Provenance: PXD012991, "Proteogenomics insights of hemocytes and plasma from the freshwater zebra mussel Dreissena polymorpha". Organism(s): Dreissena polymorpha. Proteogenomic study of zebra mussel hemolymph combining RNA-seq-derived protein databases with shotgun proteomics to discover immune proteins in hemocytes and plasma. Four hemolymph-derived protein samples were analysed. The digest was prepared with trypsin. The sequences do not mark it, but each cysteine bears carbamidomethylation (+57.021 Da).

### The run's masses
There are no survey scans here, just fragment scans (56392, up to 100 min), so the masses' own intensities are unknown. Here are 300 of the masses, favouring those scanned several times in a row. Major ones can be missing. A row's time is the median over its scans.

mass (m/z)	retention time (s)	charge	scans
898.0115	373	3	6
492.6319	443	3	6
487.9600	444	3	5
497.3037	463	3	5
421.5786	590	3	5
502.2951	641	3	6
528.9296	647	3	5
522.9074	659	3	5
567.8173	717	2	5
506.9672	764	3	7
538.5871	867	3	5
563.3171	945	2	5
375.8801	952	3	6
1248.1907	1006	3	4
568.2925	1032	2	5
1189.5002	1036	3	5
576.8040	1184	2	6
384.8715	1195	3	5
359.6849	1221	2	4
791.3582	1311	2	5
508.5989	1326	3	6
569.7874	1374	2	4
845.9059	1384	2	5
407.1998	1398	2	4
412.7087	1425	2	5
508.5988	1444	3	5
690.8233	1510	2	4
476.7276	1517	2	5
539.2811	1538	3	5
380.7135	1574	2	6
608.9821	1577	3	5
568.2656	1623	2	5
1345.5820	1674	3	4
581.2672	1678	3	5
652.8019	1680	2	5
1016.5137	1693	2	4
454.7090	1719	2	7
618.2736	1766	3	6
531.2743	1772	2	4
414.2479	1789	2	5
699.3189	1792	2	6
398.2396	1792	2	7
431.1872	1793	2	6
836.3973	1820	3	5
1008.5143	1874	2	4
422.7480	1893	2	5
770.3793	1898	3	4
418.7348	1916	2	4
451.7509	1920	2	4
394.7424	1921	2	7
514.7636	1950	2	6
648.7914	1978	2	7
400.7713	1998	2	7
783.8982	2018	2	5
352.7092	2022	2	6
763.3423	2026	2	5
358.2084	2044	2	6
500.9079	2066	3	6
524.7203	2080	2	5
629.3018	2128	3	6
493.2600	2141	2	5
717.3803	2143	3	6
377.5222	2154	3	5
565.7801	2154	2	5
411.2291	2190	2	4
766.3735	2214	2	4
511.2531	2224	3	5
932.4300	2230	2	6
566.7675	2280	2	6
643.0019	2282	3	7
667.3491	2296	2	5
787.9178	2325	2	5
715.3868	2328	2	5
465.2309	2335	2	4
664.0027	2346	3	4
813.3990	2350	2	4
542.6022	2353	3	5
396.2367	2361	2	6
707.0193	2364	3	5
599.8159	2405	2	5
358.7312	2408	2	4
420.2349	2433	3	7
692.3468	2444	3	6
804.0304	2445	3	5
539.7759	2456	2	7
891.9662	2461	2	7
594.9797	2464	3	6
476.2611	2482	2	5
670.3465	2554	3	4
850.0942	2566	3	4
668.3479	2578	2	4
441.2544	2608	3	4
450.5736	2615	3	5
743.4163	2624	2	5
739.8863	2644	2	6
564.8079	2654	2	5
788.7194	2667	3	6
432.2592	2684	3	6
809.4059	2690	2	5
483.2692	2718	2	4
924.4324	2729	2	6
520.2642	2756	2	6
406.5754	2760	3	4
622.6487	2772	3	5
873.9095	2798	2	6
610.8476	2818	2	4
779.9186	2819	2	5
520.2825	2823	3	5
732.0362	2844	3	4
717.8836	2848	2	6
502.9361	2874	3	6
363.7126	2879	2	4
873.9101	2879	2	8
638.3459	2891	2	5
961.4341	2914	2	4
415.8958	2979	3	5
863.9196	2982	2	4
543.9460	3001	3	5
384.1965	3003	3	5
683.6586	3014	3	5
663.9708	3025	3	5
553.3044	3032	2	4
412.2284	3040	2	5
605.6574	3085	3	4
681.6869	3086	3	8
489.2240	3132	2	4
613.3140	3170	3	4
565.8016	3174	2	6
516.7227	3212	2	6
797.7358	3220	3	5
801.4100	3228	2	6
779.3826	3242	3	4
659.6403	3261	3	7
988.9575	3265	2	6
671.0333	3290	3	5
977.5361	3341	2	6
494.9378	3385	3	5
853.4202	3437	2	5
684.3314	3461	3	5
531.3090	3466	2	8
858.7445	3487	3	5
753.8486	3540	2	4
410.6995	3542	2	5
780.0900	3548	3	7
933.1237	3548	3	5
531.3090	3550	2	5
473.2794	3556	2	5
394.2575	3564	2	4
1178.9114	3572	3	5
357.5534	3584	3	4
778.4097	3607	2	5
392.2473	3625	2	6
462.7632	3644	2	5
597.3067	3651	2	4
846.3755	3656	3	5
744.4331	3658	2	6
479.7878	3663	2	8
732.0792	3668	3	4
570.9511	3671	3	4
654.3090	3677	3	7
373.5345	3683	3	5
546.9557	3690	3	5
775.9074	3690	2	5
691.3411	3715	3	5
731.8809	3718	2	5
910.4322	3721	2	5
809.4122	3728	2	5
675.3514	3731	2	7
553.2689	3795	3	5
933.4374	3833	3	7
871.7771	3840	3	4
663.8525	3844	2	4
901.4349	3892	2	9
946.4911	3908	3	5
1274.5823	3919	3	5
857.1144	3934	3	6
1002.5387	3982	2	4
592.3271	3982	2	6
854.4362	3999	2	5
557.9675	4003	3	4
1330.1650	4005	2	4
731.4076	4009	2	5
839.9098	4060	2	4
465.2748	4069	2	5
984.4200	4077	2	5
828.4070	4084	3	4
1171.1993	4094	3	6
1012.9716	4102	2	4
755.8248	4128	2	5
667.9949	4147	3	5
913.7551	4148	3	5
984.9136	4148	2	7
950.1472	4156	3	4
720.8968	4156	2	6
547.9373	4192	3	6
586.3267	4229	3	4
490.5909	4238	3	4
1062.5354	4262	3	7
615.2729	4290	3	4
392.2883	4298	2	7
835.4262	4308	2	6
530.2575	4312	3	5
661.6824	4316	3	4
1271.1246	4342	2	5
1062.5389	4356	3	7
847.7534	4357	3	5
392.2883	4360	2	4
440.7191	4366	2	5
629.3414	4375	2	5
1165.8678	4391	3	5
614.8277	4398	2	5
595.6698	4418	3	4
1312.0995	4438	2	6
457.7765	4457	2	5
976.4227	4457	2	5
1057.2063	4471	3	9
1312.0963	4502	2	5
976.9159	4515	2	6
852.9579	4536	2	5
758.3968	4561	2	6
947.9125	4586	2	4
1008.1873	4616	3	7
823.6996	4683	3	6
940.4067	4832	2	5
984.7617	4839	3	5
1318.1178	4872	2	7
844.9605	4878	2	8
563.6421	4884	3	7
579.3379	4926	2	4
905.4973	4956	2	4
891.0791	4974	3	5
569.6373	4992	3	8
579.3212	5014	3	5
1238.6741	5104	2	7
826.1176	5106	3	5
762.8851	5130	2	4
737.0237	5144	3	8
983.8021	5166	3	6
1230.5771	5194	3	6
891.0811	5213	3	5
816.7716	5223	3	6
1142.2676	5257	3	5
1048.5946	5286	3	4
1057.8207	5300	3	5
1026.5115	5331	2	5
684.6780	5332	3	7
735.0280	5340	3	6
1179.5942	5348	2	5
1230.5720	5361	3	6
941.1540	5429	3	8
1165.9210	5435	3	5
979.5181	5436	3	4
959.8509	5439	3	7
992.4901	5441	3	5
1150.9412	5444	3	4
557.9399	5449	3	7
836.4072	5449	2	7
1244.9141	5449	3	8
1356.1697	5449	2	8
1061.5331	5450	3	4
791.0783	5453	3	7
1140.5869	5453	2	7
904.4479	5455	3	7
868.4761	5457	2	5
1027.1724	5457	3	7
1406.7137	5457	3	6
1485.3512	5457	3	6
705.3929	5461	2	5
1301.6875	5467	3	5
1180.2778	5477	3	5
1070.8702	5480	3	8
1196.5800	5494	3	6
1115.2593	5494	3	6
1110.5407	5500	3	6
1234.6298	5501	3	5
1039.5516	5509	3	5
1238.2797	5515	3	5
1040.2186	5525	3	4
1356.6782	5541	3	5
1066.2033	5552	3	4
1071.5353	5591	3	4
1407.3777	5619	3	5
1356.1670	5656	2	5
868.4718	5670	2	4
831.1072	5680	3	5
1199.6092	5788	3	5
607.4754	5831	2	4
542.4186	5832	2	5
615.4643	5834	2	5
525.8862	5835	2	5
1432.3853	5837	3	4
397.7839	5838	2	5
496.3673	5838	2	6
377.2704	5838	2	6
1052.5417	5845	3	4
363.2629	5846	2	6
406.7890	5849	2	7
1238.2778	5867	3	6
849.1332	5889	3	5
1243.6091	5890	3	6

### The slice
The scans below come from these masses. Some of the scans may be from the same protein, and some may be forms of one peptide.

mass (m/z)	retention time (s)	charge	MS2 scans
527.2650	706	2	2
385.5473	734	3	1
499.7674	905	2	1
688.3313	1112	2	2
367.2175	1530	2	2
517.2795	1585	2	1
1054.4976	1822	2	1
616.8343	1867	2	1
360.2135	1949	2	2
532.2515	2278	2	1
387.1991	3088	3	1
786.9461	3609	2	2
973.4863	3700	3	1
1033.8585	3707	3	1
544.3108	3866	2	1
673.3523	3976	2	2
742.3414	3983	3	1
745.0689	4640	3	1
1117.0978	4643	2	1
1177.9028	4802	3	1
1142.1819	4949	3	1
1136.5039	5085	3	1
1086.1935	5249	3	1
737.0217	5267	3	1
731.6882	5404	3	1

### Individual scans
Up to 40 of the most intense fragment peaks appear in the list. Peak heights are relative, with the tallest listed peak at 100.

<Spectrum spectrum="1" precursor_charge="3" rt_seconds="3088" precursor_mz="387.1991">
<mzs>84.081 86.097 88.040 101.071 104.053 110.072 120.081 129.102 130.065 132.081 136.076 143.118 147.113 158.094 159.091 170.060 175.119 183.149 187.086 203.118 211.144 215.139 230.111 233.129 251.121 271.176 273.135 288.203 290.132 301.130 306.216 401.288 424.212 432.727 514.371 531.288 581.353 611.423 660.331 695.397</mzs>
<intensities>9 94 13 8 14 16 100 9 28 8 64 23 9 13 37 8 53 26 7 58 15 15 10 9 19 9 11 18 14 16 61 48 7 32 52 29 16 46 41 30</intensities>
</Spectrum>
Peak annotations: y1 +R at 175.12, y2 +L at 288.20, y5 +GHV at 581.35, y6 +N at 695.40, y1-NH3 at 158.09, y2-NH3 at 271.18, y7-NH3++ at 432.73, a2 at 251.12, internal-WN-CO at 273.14, internal-WN at 301.13, immonium L/I at 86.10, immonium M at 104.05, immonium H at 110.07, immonium F at 120.08, immonium W at 159.09
First choice: FMWNGHVLR (prob. 0.99)

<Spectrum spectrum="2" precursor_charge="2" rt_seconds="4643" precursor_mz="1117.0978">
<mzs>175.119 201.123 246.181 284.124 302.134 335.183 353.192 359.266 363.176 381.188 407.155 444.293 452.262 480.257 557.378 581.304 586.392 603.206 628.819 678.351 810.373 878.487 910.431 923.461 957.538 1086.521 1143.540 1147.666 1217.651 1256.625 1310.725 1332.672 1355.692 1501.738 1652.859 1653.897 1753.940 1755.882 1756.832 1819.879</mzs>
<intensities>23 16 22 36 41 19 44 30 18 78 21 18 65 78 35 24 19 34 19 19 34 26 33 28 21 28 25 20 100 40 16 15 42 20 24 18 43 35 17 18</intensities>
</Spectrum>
Peak annotations: y2 +VK at 246.18, y3 +L at 359.27, y5 +NI at 586.39, y7 +YE at 878.49, y10 +GLV at 1147.67, y11 +Y at 1310.73, y16 at 1753.94, b4 at 381.19, b5 +V at 480.26, b6 +T at 581.30, b9 +GGD at 810.37, b10 +I at 923.46, b11 +Y at 1086.52, b12 +G at 1143.54, b13 +L at 1256.63, b13++ at 628.82, b14 +V at 1355.69, b14++ at 678.35, b4-H2O at 363.18, a4 at 353.19, a5 at 452.26, internal-VT at 201.12, internal-YEN at 407.16
First choice: VGSHVTGGDIYGLVYENILVK (prob. 0.99)

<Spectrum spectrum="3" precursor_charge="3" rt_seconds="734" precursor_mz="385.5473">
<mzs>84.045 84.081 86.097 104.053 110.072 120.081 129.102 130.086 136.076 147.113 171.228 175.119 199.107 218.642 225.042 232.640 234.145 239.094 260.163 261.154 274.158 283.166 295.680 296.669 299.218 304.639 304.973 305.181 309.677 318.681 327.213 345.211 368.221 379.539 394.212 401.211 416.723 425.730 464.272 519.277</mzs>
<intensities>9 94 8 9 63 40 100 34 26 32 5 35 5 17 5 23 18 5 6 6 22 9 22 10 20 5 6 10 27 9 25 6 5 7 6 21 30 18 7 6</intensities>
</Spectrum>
Peak annotations: y1 +K at 147.11, y2 +S at 234.15, y3 +A at 305.18, y5 +VD at 519.28, b3 +RGI at 327.21, b4 +H at 464.27, b4++ at 232.64, b5++ +T at 283.17, b6++ +A at 318.68, b7++ +V at 368.22, b8++ +D at 425.73, y1-H2O at 129.10, y1-NH3 at 130.09, b5-H2O++ at 274.16, b6-H2O++ at 309.68, b8-H2O++ at 416.72, a3 at 299.22, prec-H2O+++ at 379.54, immonium K-NH3 at 84.08, immonium L/I at 86.10, immonium H at 110.07
First choice: RGIHTAVDASK (prob. 0.99)

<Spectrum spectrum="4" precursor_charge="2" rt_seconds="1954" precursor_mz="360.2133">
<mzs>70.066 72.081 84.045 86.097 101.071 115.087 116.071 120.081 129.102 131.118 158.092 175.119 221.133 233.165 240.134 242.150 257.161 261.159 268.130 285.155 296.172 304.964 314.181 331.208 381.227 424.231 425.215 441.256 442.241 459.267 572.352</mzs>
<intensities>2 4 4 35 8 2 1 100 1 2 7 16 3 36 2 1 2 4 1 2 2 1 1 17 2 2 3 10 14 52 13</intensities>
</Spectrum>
Peak annotations: y1 +R at 175.12, y5 at 459.27, y6 +L at 572.35, b2 +FL at 261.16, y1-NH3 at 158.09, y2-NH3 at 257.16, y5-NH3 at 442.24, a2 at 233.17, internal-GGAV at 285.16, immonium V at 72.08, immonium L/I at 86.10, immonium F at 120.08
First choice: FLGGAVR (prob. 0.55)

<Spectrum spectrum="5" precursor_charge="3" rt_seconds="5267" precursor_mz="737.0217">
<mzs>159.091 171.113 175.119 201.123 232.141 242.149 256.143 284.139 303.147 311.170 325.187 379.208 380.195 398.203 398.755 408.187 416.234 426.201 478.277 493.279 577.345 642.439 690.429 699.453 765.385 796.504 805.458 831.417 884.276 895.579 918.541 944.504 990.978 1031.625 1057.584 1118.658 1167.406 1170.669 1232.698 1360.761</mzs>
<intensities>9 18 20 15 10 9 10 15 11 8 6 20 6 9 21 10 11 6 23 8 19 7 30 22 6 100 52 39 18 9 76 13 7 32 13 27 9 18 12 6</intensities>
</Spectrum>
Peak annotations: y1 +R at 175.12, y7 at 699.45, y8 +P at 796.50, y8++ at 398.76, y9 +V at 895.58, b7 at 884.28, b9 +PW at 1167.41, internal-VPGG at 311.17, internal-PGGL at 325.19, immonium W at 159.09
First choice: VGECMCM(+15.99)PWFVPGGLLALR (prob. 0.45); alternatively VGECM(+15.99)CMPWFVPGGLLALR (prob. 0.40)
The site of the modification is ambiguous.

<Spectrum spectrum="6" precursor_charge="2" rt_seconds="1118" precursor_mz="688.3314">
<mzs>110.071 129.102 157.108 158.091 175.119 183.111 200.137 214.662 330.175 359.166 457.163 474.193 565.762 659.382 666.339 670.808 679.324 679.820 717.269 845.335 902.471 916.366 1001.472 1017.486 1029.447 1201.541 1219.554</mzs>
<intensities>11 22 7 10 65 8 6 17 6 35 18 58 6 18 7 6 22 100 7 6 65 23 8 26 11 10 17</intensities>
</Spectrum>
Peak annotations: y1 +R at 175.12, y6 at 659.38, y8 +NE at 902.47, y9 +D at 1017.49, y11 +SD at 1219.55, b3 +RSD at 359.17, b4 +D at 474.19, b6 +NE at 717.27, b7 +Q at 845.34, b8 +A at 916.37, b9 +L at 1029.45, b10++ +T at 565.76, b11 +A at 1201.54, y1-H2O at 157.11, y1-NH3 at 158.09, y3-NH3 at 330.18, b4-NH3 at 457.16, prec-H2O++ at 679.32, prec-NH3++ at 679.82
First choice: RSDDNEQALTAR (prob. 0.99)

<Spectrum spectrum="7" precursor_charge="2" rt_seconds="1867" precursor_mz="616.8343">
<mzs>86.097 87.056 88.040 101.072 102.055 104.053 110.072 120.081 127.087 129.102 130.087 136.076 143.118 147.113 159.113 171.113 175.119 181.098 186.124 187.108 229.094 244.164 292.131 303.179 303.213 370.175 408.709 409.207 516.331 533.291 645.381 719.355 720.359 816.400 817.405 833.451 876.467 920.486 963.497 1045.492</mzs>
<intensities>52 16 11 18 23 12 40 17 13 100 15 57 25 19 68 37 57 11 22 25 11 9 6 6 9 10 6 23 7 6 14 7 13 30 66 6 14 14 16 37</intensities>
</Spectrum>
Peak annotations: y1 +R at 175.12, y4 +LGK(+43.01) at 516.33, y5 +E at 645.38, y8 +SGS at 876.47, y9 +S at 963.50, b2 +AV at 171.11, a2 at 143.12, immonium L/I at 86.10, immonium E at 102.06
First choice: AVVSSGSELGK(+43.01)R (prob. 0.40)

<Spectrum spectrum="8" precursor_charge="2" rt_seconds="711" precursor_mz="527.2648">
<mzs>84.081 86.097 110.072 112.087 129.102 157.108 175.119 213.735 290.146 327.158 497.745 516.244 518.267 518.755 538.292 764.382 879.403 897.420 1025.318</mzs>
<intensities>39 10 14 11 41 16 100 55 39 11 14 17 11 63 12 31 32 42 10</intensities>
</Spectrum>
Peak annotations: y1 +R at 175.12, y2 +D at 290.15, y4 +PE at 516.24, y5++ +H at 327.16, y7 +PF at 897.42, b4 at 538.29, b6 +PE at 764.38, b7 +D at 879.40, y1-H2O at 157.11, prec-H2O++ at 518.27, prec-NH3++ at 518.76, immonium H at 110.07, immonium R-NH3 at 112.09
First choice: RPFHPEDR (prob. 0.99)

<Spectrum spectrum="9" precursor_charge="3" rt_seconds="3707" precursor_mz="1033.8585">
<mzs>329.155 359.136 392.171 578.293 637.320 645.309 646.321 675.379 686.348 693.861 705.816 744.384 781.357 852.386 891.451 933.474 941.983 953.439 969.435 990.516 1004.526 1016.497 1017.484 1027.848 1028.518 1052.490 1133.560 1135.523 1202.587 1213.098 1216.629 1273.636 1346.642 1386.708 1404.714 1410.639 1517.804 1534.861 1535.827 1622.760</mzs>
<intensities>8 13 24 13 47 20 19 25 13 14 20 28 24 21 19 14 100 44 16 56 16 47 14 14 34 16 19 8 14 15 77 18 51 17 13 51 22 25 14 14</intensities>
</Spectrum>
Peak annotations: y5 at 637.32, b6 at 645.31, b7 +V at 744.38, b8 +F at 891.45, b9 +L at 1004.53, b10 +E at 1133.56, b12++ +GT at 646.32, b13 +L at 1404.71, b14 +L at 1517.80, b12-H2O at 1273.64, b13-H2O at 1386.71, b13-H2O++ at 693.86
First choice: ALADHHVFLEGTLLKPN(+0.98)MVTSGQSCSRK via the M+2 peak (prob. 0.60); alternatively ALADHHVFLEGTLLKPNMVTSGQ(+0.98)SCSRK via the M+2 peak (prob. 0.20); alternatively ALADHHVFLEGTLLKPNMVTSGQSCSRK via the M+3 peak (prob. 0.10)
Either deamidation, or the instrument picked a heavier isotope.

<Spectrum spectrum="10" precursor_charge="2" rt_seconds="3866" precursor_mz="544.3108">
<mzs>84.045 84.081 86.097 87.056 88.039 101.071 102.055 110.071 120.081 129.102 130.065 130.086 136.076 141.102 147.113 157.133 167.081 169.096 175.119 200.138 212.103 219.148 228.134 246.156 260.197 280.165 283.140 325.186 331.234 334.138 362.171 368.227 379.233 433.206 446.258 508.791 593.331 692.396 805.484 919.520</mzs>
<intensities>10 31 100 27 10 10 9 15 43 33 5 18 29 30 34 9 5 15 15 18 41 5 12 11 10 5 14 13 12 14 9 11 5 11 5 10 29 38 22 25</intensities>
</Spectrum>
Peak annotations: y1 +K at 147.11, y2 +I at 260.20, y3 +A at 331.23, y4 +D at 446.26, y5 +F at 593.33, y6 +V at 692.40, y7 +I at 805.48, y8 +N at 919.52, y9++ +P at 508.79, b2 +AP at 169.10, b3 +N at 283.14, y1-H2O at 129.10, y1-NH3 at 130.09, a2 at 141.10, internal-NI-CO at 200.14, internal-PN at 212.10, internal-NI at 228.13, internal-PNI at 325.19, internal-FDA at 334.14, internal-VFD at 362.17, internal-VFDA at 433.21, immonium K-NH3 at 84.08, immonium L/I at 86.10, immonium N at 87.06, immonium D at 88.04, immonium F at 120.08
First choice: APNIVFDAIK (prob. 0.99)

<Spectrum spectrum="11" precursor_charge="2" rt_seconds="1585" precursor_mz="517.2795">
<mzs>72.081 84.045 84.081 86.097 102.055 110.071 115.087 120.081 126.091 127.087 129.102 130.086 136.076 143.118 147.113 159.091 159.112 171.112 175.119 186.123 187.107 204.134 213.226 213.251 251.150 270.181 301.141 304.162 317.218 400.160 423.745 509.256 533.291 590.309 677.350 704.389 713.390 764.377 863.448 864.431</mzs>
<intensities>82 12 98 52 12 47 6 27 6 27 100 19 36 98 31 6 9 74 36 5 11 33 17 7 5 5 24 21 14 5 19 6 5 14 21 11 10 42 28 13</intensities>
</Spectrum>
Peak annotations: y1 +K at 147.11, y2 +G at 204.13, y3 +L at 317.22, y5 +SE at 533.29, y6 +G at 590.31, y7 +S at 677.35, y8 +S at 764.38, y9 +V at 863.45, b2 +AV at 171.11, b3 +V at 270.18, y1-H2O at 129.10, y1-NH3 at 130.09, y2-H2O at 186.12, y2-NH3 at 187.11, a2 at 143.12, immonium V at 72.08, immonium E-H2O at 84.05, immonium K-NH3 at 84.08, immonium L/I at 86.10, immonium E at 102.06
First choice: AVVSSGSELGK (prob. 0.99)

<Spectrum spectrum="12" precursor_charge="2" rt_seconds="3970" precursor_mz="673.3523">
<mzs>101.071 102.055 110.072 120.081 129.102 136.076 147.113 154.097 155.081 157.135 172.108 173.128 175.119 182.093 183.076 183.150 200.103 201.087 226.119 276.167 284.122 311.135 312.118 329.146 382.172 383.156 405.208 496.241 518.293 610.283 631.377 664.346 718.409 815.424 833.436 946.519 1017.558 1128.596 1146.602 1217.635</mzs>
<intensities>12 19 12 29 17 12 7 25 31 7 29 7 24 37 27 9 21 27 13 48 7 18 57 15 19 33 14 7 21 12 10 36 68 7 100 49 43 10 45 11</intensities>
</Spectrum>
Peak annotations: y1 +R at 175.12, y2 +T at 276.17, y3 +E at 405.21, y4 +L at 518.29, y5 +L at 631.38, y6 +S at 718.41, y7 +D at 833.44, y8 +L at 946.52, y9 +A at 1017.56, y10 +E at 1146.60, y11 +A at 1217.64, b2 +QA at 200.10, b3 +E at 329.15, y7-H2O at 815.42, y10-H2O at 1128.60, b2-H2O at 182.09, b2-NH3 at 183.08, b3-H2O at 311.14, b3-NH3 at 312.12, b4-H2O at 382.17, b4-NH3 at 383.16, b5-NH3 at 496.24, b6-H2O at 610.28, a1 at 101.07, a2 at 172.11, prec-H2O++ at 664.35, internal-AE at 201.09, immonium E at 102.06
First choice: QAEALDSLLETR (prob. 0.99)

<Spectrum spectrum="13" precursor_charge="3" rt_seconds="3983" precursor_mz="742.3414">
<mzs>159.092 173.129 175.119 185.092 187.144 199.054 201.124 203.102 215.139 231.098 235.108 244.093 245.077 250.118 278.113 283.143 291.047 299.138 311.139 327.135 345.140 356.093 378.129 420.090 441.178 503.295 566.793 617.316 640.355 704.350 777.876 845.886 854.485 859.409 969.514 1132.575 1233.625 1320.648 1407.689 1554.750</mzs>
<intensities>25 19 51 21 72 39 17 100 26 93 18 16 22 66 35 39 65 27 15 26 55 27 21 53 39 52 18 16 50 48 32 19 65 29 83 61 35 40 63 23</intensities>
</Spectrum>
Peak annotations: y1 +R at 175.12, y4 +SLQ at 503.30, y5 +H at 640.36, y7 +IT at 854.49, y8 +D at 969.51, y9 +Y at 1132.58, y9++ at 566.79, y10 +T at 1233.63, y10++ at 617.32, y11 +S at 1320.65, y12 +S at 1407.69, y12++ at 704.35, y13 +F at 1554.75, y13++ at 777.88, y14++ +Y at 859.41, b2 +TE at 231.10, b3 +N at 345.14, b3-H2O at 327.14, a2 at 203.10, internal-SL-CO at 173.13, internal-IT-CO at 187.14, internal-SL at 201.12, internal-IT at 215.14, internal-FS at 235.11, internal-EN at 244.09, internal-NY-CO at 250.12, internal-NY at 278.11, internal-YF-CO at 283.14, internal-YF at 311.14, internal-NYY at 441.18
First choice: TENYYFSSTYDITHSLQR (prob. 0.99)

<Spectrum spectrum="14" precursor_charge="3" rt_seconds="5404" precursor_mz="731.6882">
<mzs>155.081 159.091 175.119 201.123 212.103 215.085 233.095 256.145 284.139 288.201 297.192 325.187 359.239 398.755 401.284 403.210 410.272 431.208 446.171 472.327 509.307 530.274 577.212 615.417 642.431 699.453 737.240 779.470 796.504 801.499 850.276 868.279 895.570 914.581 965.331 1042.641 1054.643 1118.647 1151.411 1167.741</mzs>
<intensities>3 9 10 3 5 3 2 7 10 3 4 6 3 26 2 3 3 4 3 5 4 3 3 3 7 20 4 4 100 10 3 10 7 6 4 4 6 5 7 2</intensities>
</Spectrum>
Peak annotations: y1 +R at 175.12, y2 +L at 288.20, y3 +A at 359.24, y4 +L at 472.33, y6 +GL at 642.43, y7 +G at 699.45, y8 +P at 796.50, y8++ at 398.76, y9 +V at 895.57, y10 +F at 1042.64, b4 at 446.17, b5 +M at 577.21, b6 +C at 737.24, b7 +M at 868.28, b8 +P at 965.33, b9 +W at 1151.41, y8-NH3 at 779.47, b7-H2O at 850.28, internal-PG at 155.08, internal-PGG at 212.10, internal-PW-CO at 256.15, internal-PW at 284.14, internal-PGGL at 325.19, internal-PWF at 431.21, internal-PGGLLA at 509.31, internal-PWFV at 530.27, immonium W at 159.09
First choice: VGECMCMPWFVPGGLLALR (prob. 0.99)

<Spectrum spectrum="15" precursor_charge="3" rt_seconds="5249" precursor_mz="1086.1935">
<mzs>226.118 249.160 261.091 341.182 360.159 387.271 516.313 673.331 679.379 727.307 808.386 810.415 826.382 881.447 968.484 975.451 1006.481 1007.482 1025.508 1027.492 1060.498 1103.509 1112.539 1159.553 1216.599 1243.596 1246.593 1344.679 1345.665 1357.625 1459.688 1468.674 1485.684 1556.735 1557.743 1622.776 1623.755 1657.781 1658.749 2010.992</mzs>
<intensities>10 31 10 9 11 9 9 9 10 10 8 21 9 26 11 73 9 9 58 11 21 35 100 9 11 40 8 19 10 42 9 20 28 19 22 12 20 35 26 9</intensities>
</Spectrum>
Peak annotations: y3 +LVR at 387.27, y4 +E at 516.31, y5 +Y at 679.38, y6 +M at 810.42, y7 +A at 881.45, y8 +S at 968.48, y9 +G at 1025.51, y10 +S at 1112.54, y11 +M at 1243.60, y12 +N at 1357.63, y13 +Q at 1485.68, y14 +A at 1556.74, y15 +T at 1657.78, b2 +EM at 261.09, b3 +V at 360.16, b6 +FGY at 727.31, b7 +V at 826.38, b9 +YA at 1060.50, b10 +V at 1159.55, b11 +S at 1246.59, y13-NH3 at 1468.67, internal-VSGP at 341.18, y14 M+1 at 1557.74
First choice: EMVFGYVYAVSGPVVTAQNMSGSAMYELVR via the M+1 peak (prob. 0.98)

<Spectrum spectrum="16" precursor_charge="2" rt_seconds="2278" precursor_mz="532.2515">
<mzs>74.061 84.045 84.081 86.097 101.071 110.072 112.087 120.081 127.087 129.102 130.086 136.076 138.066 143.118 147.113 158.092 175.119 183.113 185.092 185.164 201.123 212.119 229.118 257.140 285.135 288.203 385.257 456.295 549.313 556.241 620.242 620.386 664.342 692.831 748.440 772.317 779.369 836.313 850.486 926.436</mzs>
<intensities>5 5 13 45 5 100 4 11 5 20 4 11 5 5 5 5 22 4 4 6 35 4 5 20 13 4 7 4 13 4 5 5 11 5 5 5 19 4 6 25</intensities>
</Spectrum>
Peak annotations: y1 +R at 175.12, y4 +QVF at 549.31, y5 +D at 664.34, y6 +D at 779.37, y7 +F at 926.44, b2 +HF at 285.14, y1-NH3 at 158.09, a2 at 257.14, immonium Q-NH3 at 84.05, immonium Q at 101.07, immonium H at 110.07, immonium R-NH3 at 112.09, immonium F at 120.08
First choice: HFDDQVFR (prob. 0.99)

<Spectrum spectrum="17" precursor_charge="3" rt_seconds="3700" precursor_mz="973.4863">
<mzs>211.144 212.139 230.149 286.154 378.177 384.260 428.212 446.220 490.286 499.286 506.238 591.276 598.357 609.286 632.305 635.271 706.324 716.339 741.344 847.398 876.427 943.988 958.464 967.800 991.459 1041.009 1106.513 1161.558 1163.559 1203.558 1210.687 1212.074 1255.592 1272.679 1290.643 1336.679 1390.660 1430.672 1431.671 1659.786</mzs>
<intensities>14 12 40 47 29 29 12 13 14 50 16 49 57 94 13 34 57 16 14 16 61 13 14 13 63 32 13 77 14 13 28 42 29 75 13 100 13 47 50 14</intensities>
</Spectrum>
Peak annotations: y3 +CAK at 378.18, y4 +Q at 506.24, y5 +E at 635.27, y6 +A at 706.32, y8 +GL at 876.43, y9 +D at 991.46, y11 +GL at 1161.56, y13 +TQ at 1390.66, b5 at 499.29, b6 +V at 598.36, b22-NH3++ at 1041.01, internal-KGVV at 384.26
First choice: VDKGVVPLAGTDGESTTQGLDGLAEQCAK via the M+2 peak (prob. 0.90)

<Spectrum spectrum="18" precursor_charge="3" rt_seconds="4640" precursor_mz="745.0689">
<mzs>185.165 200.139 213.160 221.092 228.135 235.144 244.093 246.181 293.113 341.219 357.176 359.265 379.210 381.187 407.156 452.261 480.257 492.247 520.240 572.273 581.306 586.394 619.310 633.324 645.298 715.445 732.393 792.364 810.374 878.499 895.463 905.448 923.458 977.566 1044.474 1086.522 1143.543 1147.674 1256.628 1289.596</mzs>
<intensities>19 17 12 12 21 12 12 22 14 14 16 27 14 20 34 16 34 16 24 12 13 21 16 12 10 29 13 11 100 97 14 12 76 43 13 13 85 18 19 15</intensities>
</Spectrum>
Same neutral mass as scan 2, at another charge and at about the same time. Recurring here: scan 2's b11, b12, b13, y2, y3, y5, y7 and y10.
Peak annotations: y2 +VK at 246.18, y3 +L at 359.27, y5 +NI at 586.39, y7 +YE at 878.50, y8 +V at 977.57, y10 +GL at 1147.67, b4 at 381.19, b5 +V at 480.26, b6 +T at 581.31, b9 +GGD at 810.37, b10 +I at 923.46, b11 +Y at 1086.52, b12 +G at 1143.54, b12++ at 572.27, b13 +L at 1256.63, b9-H2O at 792.36, b10-H2O at 905.45, a5 at 452.26, a10 at 895.46, internal-LV-CO at 185.17, internal-NI-CO at 200.14, internal-LV at 213.16, internal-YG at 221.09, internal-NI at 228.14, internal-EN at 244.09, internal-YE at 293.11, internal-NIL at 341.22, internal-ENI at 357.18, internal-YEN at 407.16, internal-YENI at 520.24
First choice: VGSHVTGGDIYGLVYENILVK (prob. 0.99)

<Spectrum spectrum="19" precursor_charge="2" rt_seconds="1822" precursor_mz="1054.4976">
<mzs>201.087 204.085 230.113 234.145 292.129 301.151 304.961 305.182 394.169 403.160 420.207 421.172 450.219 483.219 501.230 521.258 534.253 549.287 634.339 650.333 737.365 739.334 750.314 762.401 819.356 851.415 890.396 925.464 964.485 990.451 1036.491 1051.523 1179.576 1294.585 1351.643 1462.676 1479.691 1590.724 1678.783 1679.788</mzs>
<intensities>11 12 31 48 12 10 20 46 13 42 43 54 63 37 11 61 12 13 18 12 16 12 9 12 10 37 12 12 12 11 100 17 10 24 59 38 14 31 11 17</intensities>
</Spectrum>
Peak annotations: y2 +SK at 234.15, y4 +SE at 450.22, y5 +V at 549.29, y6 +T at 650.33, y7 +S at 737.37, y8 +N at 851.42, y9 +L at 964.49, y10 +S at 1051.52, y11 +Q at 1179.58, y13 +GD at 1351.64, y14 +Q at 1479.69, y16 +AQ at 1678.78, b2 +EA at 201.09, b5 +TQA at 501.23, y14-NH3 at 1462.68, y15-NH3 at 1590.72, b5-H2O at 483.22, b7-H2O at 739.33, internal-TQ at 230.11, internal-ATQ at 301.15, y16 M+1 at 1679.79
First choice: EATQAQQGDQSLNSTVSESK (prob. 0.90)

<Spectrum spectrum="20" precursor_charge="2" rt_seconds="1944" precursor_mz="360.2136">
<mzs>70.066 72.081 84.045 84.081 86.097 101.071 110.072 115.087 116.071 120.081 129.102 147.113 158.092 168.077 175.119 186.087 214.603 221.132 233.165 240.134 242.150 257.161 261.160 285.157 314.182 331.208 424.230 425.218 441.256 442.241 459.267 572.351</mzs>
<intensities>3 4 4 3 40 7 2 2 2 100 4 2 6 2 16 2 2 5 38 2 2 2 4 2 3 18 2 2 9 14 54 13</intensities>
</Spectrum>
Peak annotations: y1 +R at 175.12, y5 at 459.27, y6 +L at 572.35, b2 +FL at 261.16, y1-NH3 at 158.09, y2-NH3 at 257.16, y5-NH3 at 442.24, a2 at 233.17, internal-GGA at 186.09, internal-GGAV at 285.16, immonium V at 72.08, immonium L/I at 86.10, immonium F at 120.08
First choice: FLGGAVR (prob. 0.50)

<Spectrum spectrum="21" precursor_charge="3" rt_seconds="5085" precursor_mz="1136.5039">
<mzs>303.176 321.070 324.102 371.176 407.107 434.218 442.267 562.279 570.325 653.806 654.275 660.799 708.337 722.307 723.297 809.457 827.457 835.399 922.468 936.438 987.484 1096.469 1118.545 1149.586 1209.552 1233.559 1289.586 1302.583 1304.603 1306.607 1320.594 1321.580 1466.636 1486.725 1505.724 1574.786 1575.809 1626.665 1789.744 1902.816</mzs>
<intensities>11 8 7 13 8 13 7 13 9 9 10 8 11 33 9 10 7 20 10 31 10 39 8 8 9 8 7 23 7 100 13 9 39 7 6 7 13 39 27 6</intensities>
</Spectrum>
Peak annotations: y2 +QR at 303.18, y3 +M at 434.22, y4 +Q at 562.28, y5 +C at 722.31, y6 +L at 835.40, y7 +T at 936.44, y8 +C at 1096.47, y9 +L at 1209.55, y10 +P at 1306.61, y10++ at 653.81, y11 +C at 1466.64, y12 +C at 1626.67, y13 +Y at 1789.74, y14 +L at 1902.82, b5 at 442.27, b6 +Q at 570.33, b9 +GSI at 827.46, b10 +C at 987.48, b12 +MD at 1233.56, b13 +S at 1320.59, y10-NH3 at 1289.59, b9-H2O at 809.46, b13-H2O at 1302.58, internal-CC at 321.07, internal-YC at 324.10, internal-CPL at 371.18, internal-CMD at 407.11
First choice: TLGGIQGSICMDSIALYCCPLCTLCQMQR via the M+1 peak (prob. 0.90)

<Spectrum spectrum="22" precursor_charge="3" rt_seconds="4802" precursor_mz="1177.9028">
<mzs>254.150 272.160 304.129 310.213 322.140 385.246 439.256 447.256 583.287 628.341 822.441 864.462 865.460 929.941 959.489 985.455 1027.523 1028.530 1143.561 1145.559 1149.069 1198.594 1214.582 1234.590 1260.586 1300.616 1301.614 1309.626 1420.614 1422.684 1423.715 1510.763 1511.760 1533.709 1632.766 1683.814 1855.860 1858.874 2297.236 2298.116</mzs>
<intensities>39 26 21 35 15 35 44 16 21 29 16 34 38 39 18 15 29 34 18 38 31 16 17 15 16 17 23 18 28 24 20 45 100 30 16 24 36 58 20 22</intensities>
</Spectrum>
Peak annotations: y4 at 447.26, y7 +DLF at 822.44, y8 +H at 959.49, y10 +GE at 1145.56, y11 +D at 1260.59, y12 +C at 1420.61, y13 +L at 1533.71, y14 +V at 1632.77, y16 +PE at 1858.87, y16++ at 929.94, y20++ at 1149.07, y21++ +V at 1198.59, b3 +YAS at 322.14, b11 at 1234.59, y17-H2O++ at 985.46, b3-H2O at 304.13, internal-ASI-H2O at 254.15, internal-ASI at 272.16, internal-LVP at 310.21, internal-PIVE at 439.26
First choice: YASICQQNGLVPIVEPEVLCDGEHDLFTAQK via the M+1 peak (prob. 0.85)

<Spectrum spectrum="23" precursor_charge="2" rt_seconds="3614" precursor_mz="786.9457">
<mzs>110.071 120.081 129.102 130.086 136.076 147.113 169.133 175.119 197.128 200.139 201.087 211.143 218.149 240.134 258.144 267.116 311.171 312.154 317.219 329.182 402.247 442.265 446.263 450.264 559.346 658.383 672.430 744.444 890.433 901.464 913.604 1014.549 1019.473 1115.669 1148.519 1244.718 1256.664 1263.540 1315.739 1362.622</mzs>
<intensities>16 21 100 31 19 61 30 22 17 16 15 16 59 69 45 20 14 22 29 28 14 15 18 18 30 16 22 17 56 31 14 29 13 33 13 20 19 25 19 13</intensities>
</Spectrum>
Peak annotations: y1 +K at 147.11, y2 +A at 218.15, y3 +V at 317.22, y4 +E at 446.26, y5 +L at 559.35, y6 +I at 672.43, y8 +KI at 913.60, y10 +SD at 1115.67, y11 +E at 1244.72, y12 +A at 1315.74, y12++ at 658.38, b3 +GSL at 258.14, b4 +A at 329.18, b9 at 901.46, b10 +I at 1014.55, b12 +LE at 1256.66, y1-H2O at 129.10, y1-NH3 at 130.09, y2-H2O at 200.14, b3-H2O at 240.13, b4-H2O at 311.17, internal-AE at 201.09
First choice: GSLAESDKIILEVAK (prob. 0.99)

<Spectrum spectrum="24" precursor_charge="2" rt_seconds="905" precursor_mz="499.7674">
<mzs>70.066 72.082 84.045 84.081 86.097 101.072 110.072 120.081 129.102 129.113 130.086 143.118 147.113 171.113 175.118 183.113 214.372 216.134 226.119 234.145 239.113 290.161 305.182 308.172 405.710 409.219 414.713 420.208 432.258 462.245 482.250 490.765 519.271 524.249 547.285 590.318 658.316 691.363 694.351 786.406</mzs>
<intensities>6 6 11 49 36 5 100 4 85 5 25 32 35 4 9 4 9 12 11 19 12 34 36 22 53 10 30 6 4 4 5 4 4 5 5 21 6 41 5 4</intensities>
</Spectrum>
Against scan 3, the neutral mass is about 156.10 Da lighter. Shared peaks include scan 3's y1, y2 and y3. Moved by the same mass: that scan's b3 to 171.11 (b2 here), b4 to 308.17 (b3 here).
Peak annotations: y1 +K at 147.11, y2 +S at 234.15, y3 +A at 305.18, y4 +D at 420.21, y6 +AV at 590.32, y7 +T at 691.36, y8++ +H at 414.71, b2 +GI at 171.11, b3 +H at 308.17, b4 +T at 409.22, b7 +AVD at 694.35, y1-H2O at 129.10, y1-NH3 at 130.09, y2-H2O at 216.13, y8-H2O++ at 405.71, b5-H2O at 462.25, a2 at 143.12, prec-H2O++ at 490.77, internal-HT at 239.11, immonium V at 72.08, immonium K-NH3 at 84.08, immonium L/I at 86.10, immonium H at 110.07
First choice: GIHTAVDASK (prob. 0.99)

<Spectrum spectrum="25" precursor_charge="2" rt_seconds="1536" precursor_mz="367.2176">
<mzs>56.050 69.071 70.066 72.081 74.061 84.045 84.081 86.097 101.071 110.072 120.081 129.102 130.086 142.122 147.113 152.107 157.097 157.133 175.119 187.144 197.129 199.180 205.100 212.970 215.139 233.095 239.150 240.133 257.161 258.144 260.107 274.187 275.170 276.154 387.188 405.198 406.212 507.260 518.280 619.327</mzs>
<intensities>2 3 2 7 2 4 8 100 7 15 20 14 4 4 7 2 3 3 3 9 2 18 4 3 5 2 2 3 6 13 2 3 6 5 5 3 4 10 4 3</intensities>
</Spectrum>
Peak annotations: nothing assigned
First choice: no confident match

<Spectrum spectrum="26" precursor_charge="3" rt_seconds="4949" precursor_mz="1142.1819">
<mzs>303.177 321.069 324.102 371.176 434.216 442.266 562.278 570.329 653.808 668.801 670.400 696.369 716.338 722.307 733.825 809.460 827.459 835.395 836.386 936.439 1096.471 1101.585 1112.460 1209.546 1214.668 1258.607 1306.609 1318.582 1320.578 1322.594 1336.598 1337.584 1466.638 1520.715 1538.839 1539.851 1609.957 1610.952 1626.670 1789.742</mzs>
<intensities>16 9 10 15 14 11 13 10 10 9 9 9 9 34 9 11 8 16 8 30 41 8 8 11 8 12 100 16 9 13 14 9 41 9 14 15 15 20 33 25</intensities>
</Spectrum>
Peak annotations: y2 +QR at 303.18, y3 +M at 434.22, y4 +Q at 562.28, y5 +C at 722.31, y6 +L at 835.40, y7 +T at 936.44, y8 +C at 1096.47, y9 +L at 1209.55, y10 +P at 1306.61, y10++ at 653.81, y11 +C at 1466.64, y11++ at 733.83, y12 +C at 1626.67, y13 +Y at 1789.74, b5 at 442.27, b6 +Q at 570.33, b9 +GSI at 827.46, b13 at 1336.60, b15 +IA at 1520.72, b8-H2O at 696.37, b9-H2O at 809.46, b13-H2O at 1318.58, internal-CC at 321.07, internal-YC at 324.10, internal-CPL at 371.18
First choice: TLGGIQGSICM(+15.99)DSIALYCCPLCTLCQMQR via the M+2 peak (prob. 0.99)

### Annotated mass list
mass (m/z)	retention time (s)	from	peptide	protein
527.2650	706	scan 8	RPFHPEDR	Uncharacterized protein (A0A9D4N7S5)
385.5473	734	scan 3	RGIHTAVDASK	Adenylate kinase (A0A9D4NPM8)
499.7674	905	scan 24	GIHTAVDASK	Adenylate kinase (A0A9D4NPM8)
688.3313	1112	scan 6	RSDDNEQALTAR	Adenylate kinase (A0A9D4NPM8)
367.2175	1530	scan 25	no label	-
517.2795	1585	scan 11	AVVSSGSELGK	Adenylate kinase (A0A9D4NPM8)
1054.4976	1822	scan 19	EATQAQQGDQSLNSTVSESK	Major facilitator superfamily (MFS) profile domain-containing protein (A0A9D4FNJ1)
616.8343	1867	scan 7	AVVSSGSELGK(+43.01)R (only a guess)	Adenylate kinase (A0A9D4NPM8), if the peptide is right
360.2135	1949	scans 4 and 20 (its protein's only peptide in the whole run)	FLGGAVR (uncertain)	Uncharacterized protein (A0A9D4S5G4), if the peptide is right (rests on one peptide)
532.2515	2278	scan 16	HFDDQVFR	Phosphatidylinositol-3-phosphatase SAC1 (A0A9D4DXT4)
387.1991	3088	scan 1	FMWNGHVLR	Phosphatidylinositol-3-phosphatase SAC1 (A0A9D4DXT4)
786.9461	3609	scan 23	GSLAESDKIILEVAK	H(+)-transporting two-sector ATPase (A0A9D3YIE1)
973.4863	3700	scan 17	VDKGVVPLAGTDGESTTQGLDGLAEQCAK via the M+2 peak	Fructose-bisphosphate aldolase (A0A9D4N9G8)
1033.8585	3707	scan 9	ALADHHVFLEGTLLKPN(+0.98)MVTSGQSCSRK via the M+2 peak (uncertain)	Fructose-bisphosphate aldolase (A0A9D4N9G8)
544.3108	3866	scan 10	APNIVFDAIK	Adenylate kinase (A0A9D4NPM8)
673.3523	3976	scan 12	QAEALDSLLETR	Adenylate kinase (A0A9D4NPM8)
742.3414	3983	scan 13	TENYYFSSTYDITHSLQR	Phosphatidylinositol-3-phosphatase SAC1 (A0A9D4DXT4)
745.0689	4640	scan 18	VGSHVTGGDIYGLVYENILVK	H(+)-transporting two-sector ATPase (A0A9D3YIE1)
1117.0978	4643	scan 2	VGSHVTGGDIYGLVYENILVK	H(+)-transporting two-sector ATPase (A0A9D3YIE1)
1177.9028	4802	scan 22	YASICQQNGLVPIVEPEVLCDGEHDLFTAQK via the M+1 peak	Fructose-bisphosphate aldolase (A0A9D4N9G8)
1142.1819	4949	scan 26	TLGGIQGSICM(+15.99)DSIALYCCPLCTLCQMQR via the M+2 peak	Cornifelin (A0A9D4CPW3)
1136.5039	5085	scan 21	TLGGIQGSICMDSIALYCCPLCTLCQMQR via the M+1 peak	Cornifelin (A0A9D4CPW3)
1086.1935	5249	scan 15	EMVFGYVYAVSGPVVTAQNMSGSAMYELVR via the M+1 peak	H(+)-transporting two-sector ATPase (A0A9D3YIE1)
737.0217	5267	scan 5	VGECMCM(+15.99)PWFVPGGLLALR (site uncertain)	Cornifelin (A0A9D4CPW3)
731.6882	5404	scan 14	VGECMCMPWFVPGGLLALR	Cornifelin (A0A9D4CPW3)

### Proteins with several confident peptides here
- Scans 1, 13 and 16: 3 peptides of Phosphatidylinositol-3-phosphatase SAC1 (DPMN_170007, A0A9D4DXT4). These scans cover residues 127-144, 165-173 and 289-296 of its 589 residues.
- Scans 2, 15, 18 and 23: 3 peptides of H(+)-transporting two-sector ATPase (DPMN_076051, A0A9D3YIE1). These scans cover residues 20-49, 148-168 and 504-518 of its 622 residues.
- Scans 3, 6, 10, 11, 12 and 24: 6 peptides of Adenylate kinase (DPMN_022635, A0A9D4NPM8). These scans cover residues 48-58, 103-114, 171-182 and 200-220 of its 244 residues. Scan 7 may belong here too.
- Scans 5, 14, 21 and 26: 2 peptides of Cornifelin (DPMN_054661, A0A9D4CPW3). These scans cover residues 88-106 and 111-139 of its 146 residues.
- Scans 9, 17 and 22: 3 peptides of Fructose-bisphosphate aldolase (DPMN_014595, A0A9D4N9G8). These scans cover residues 109-137, 174-204 and 216-243 of its 365 residues.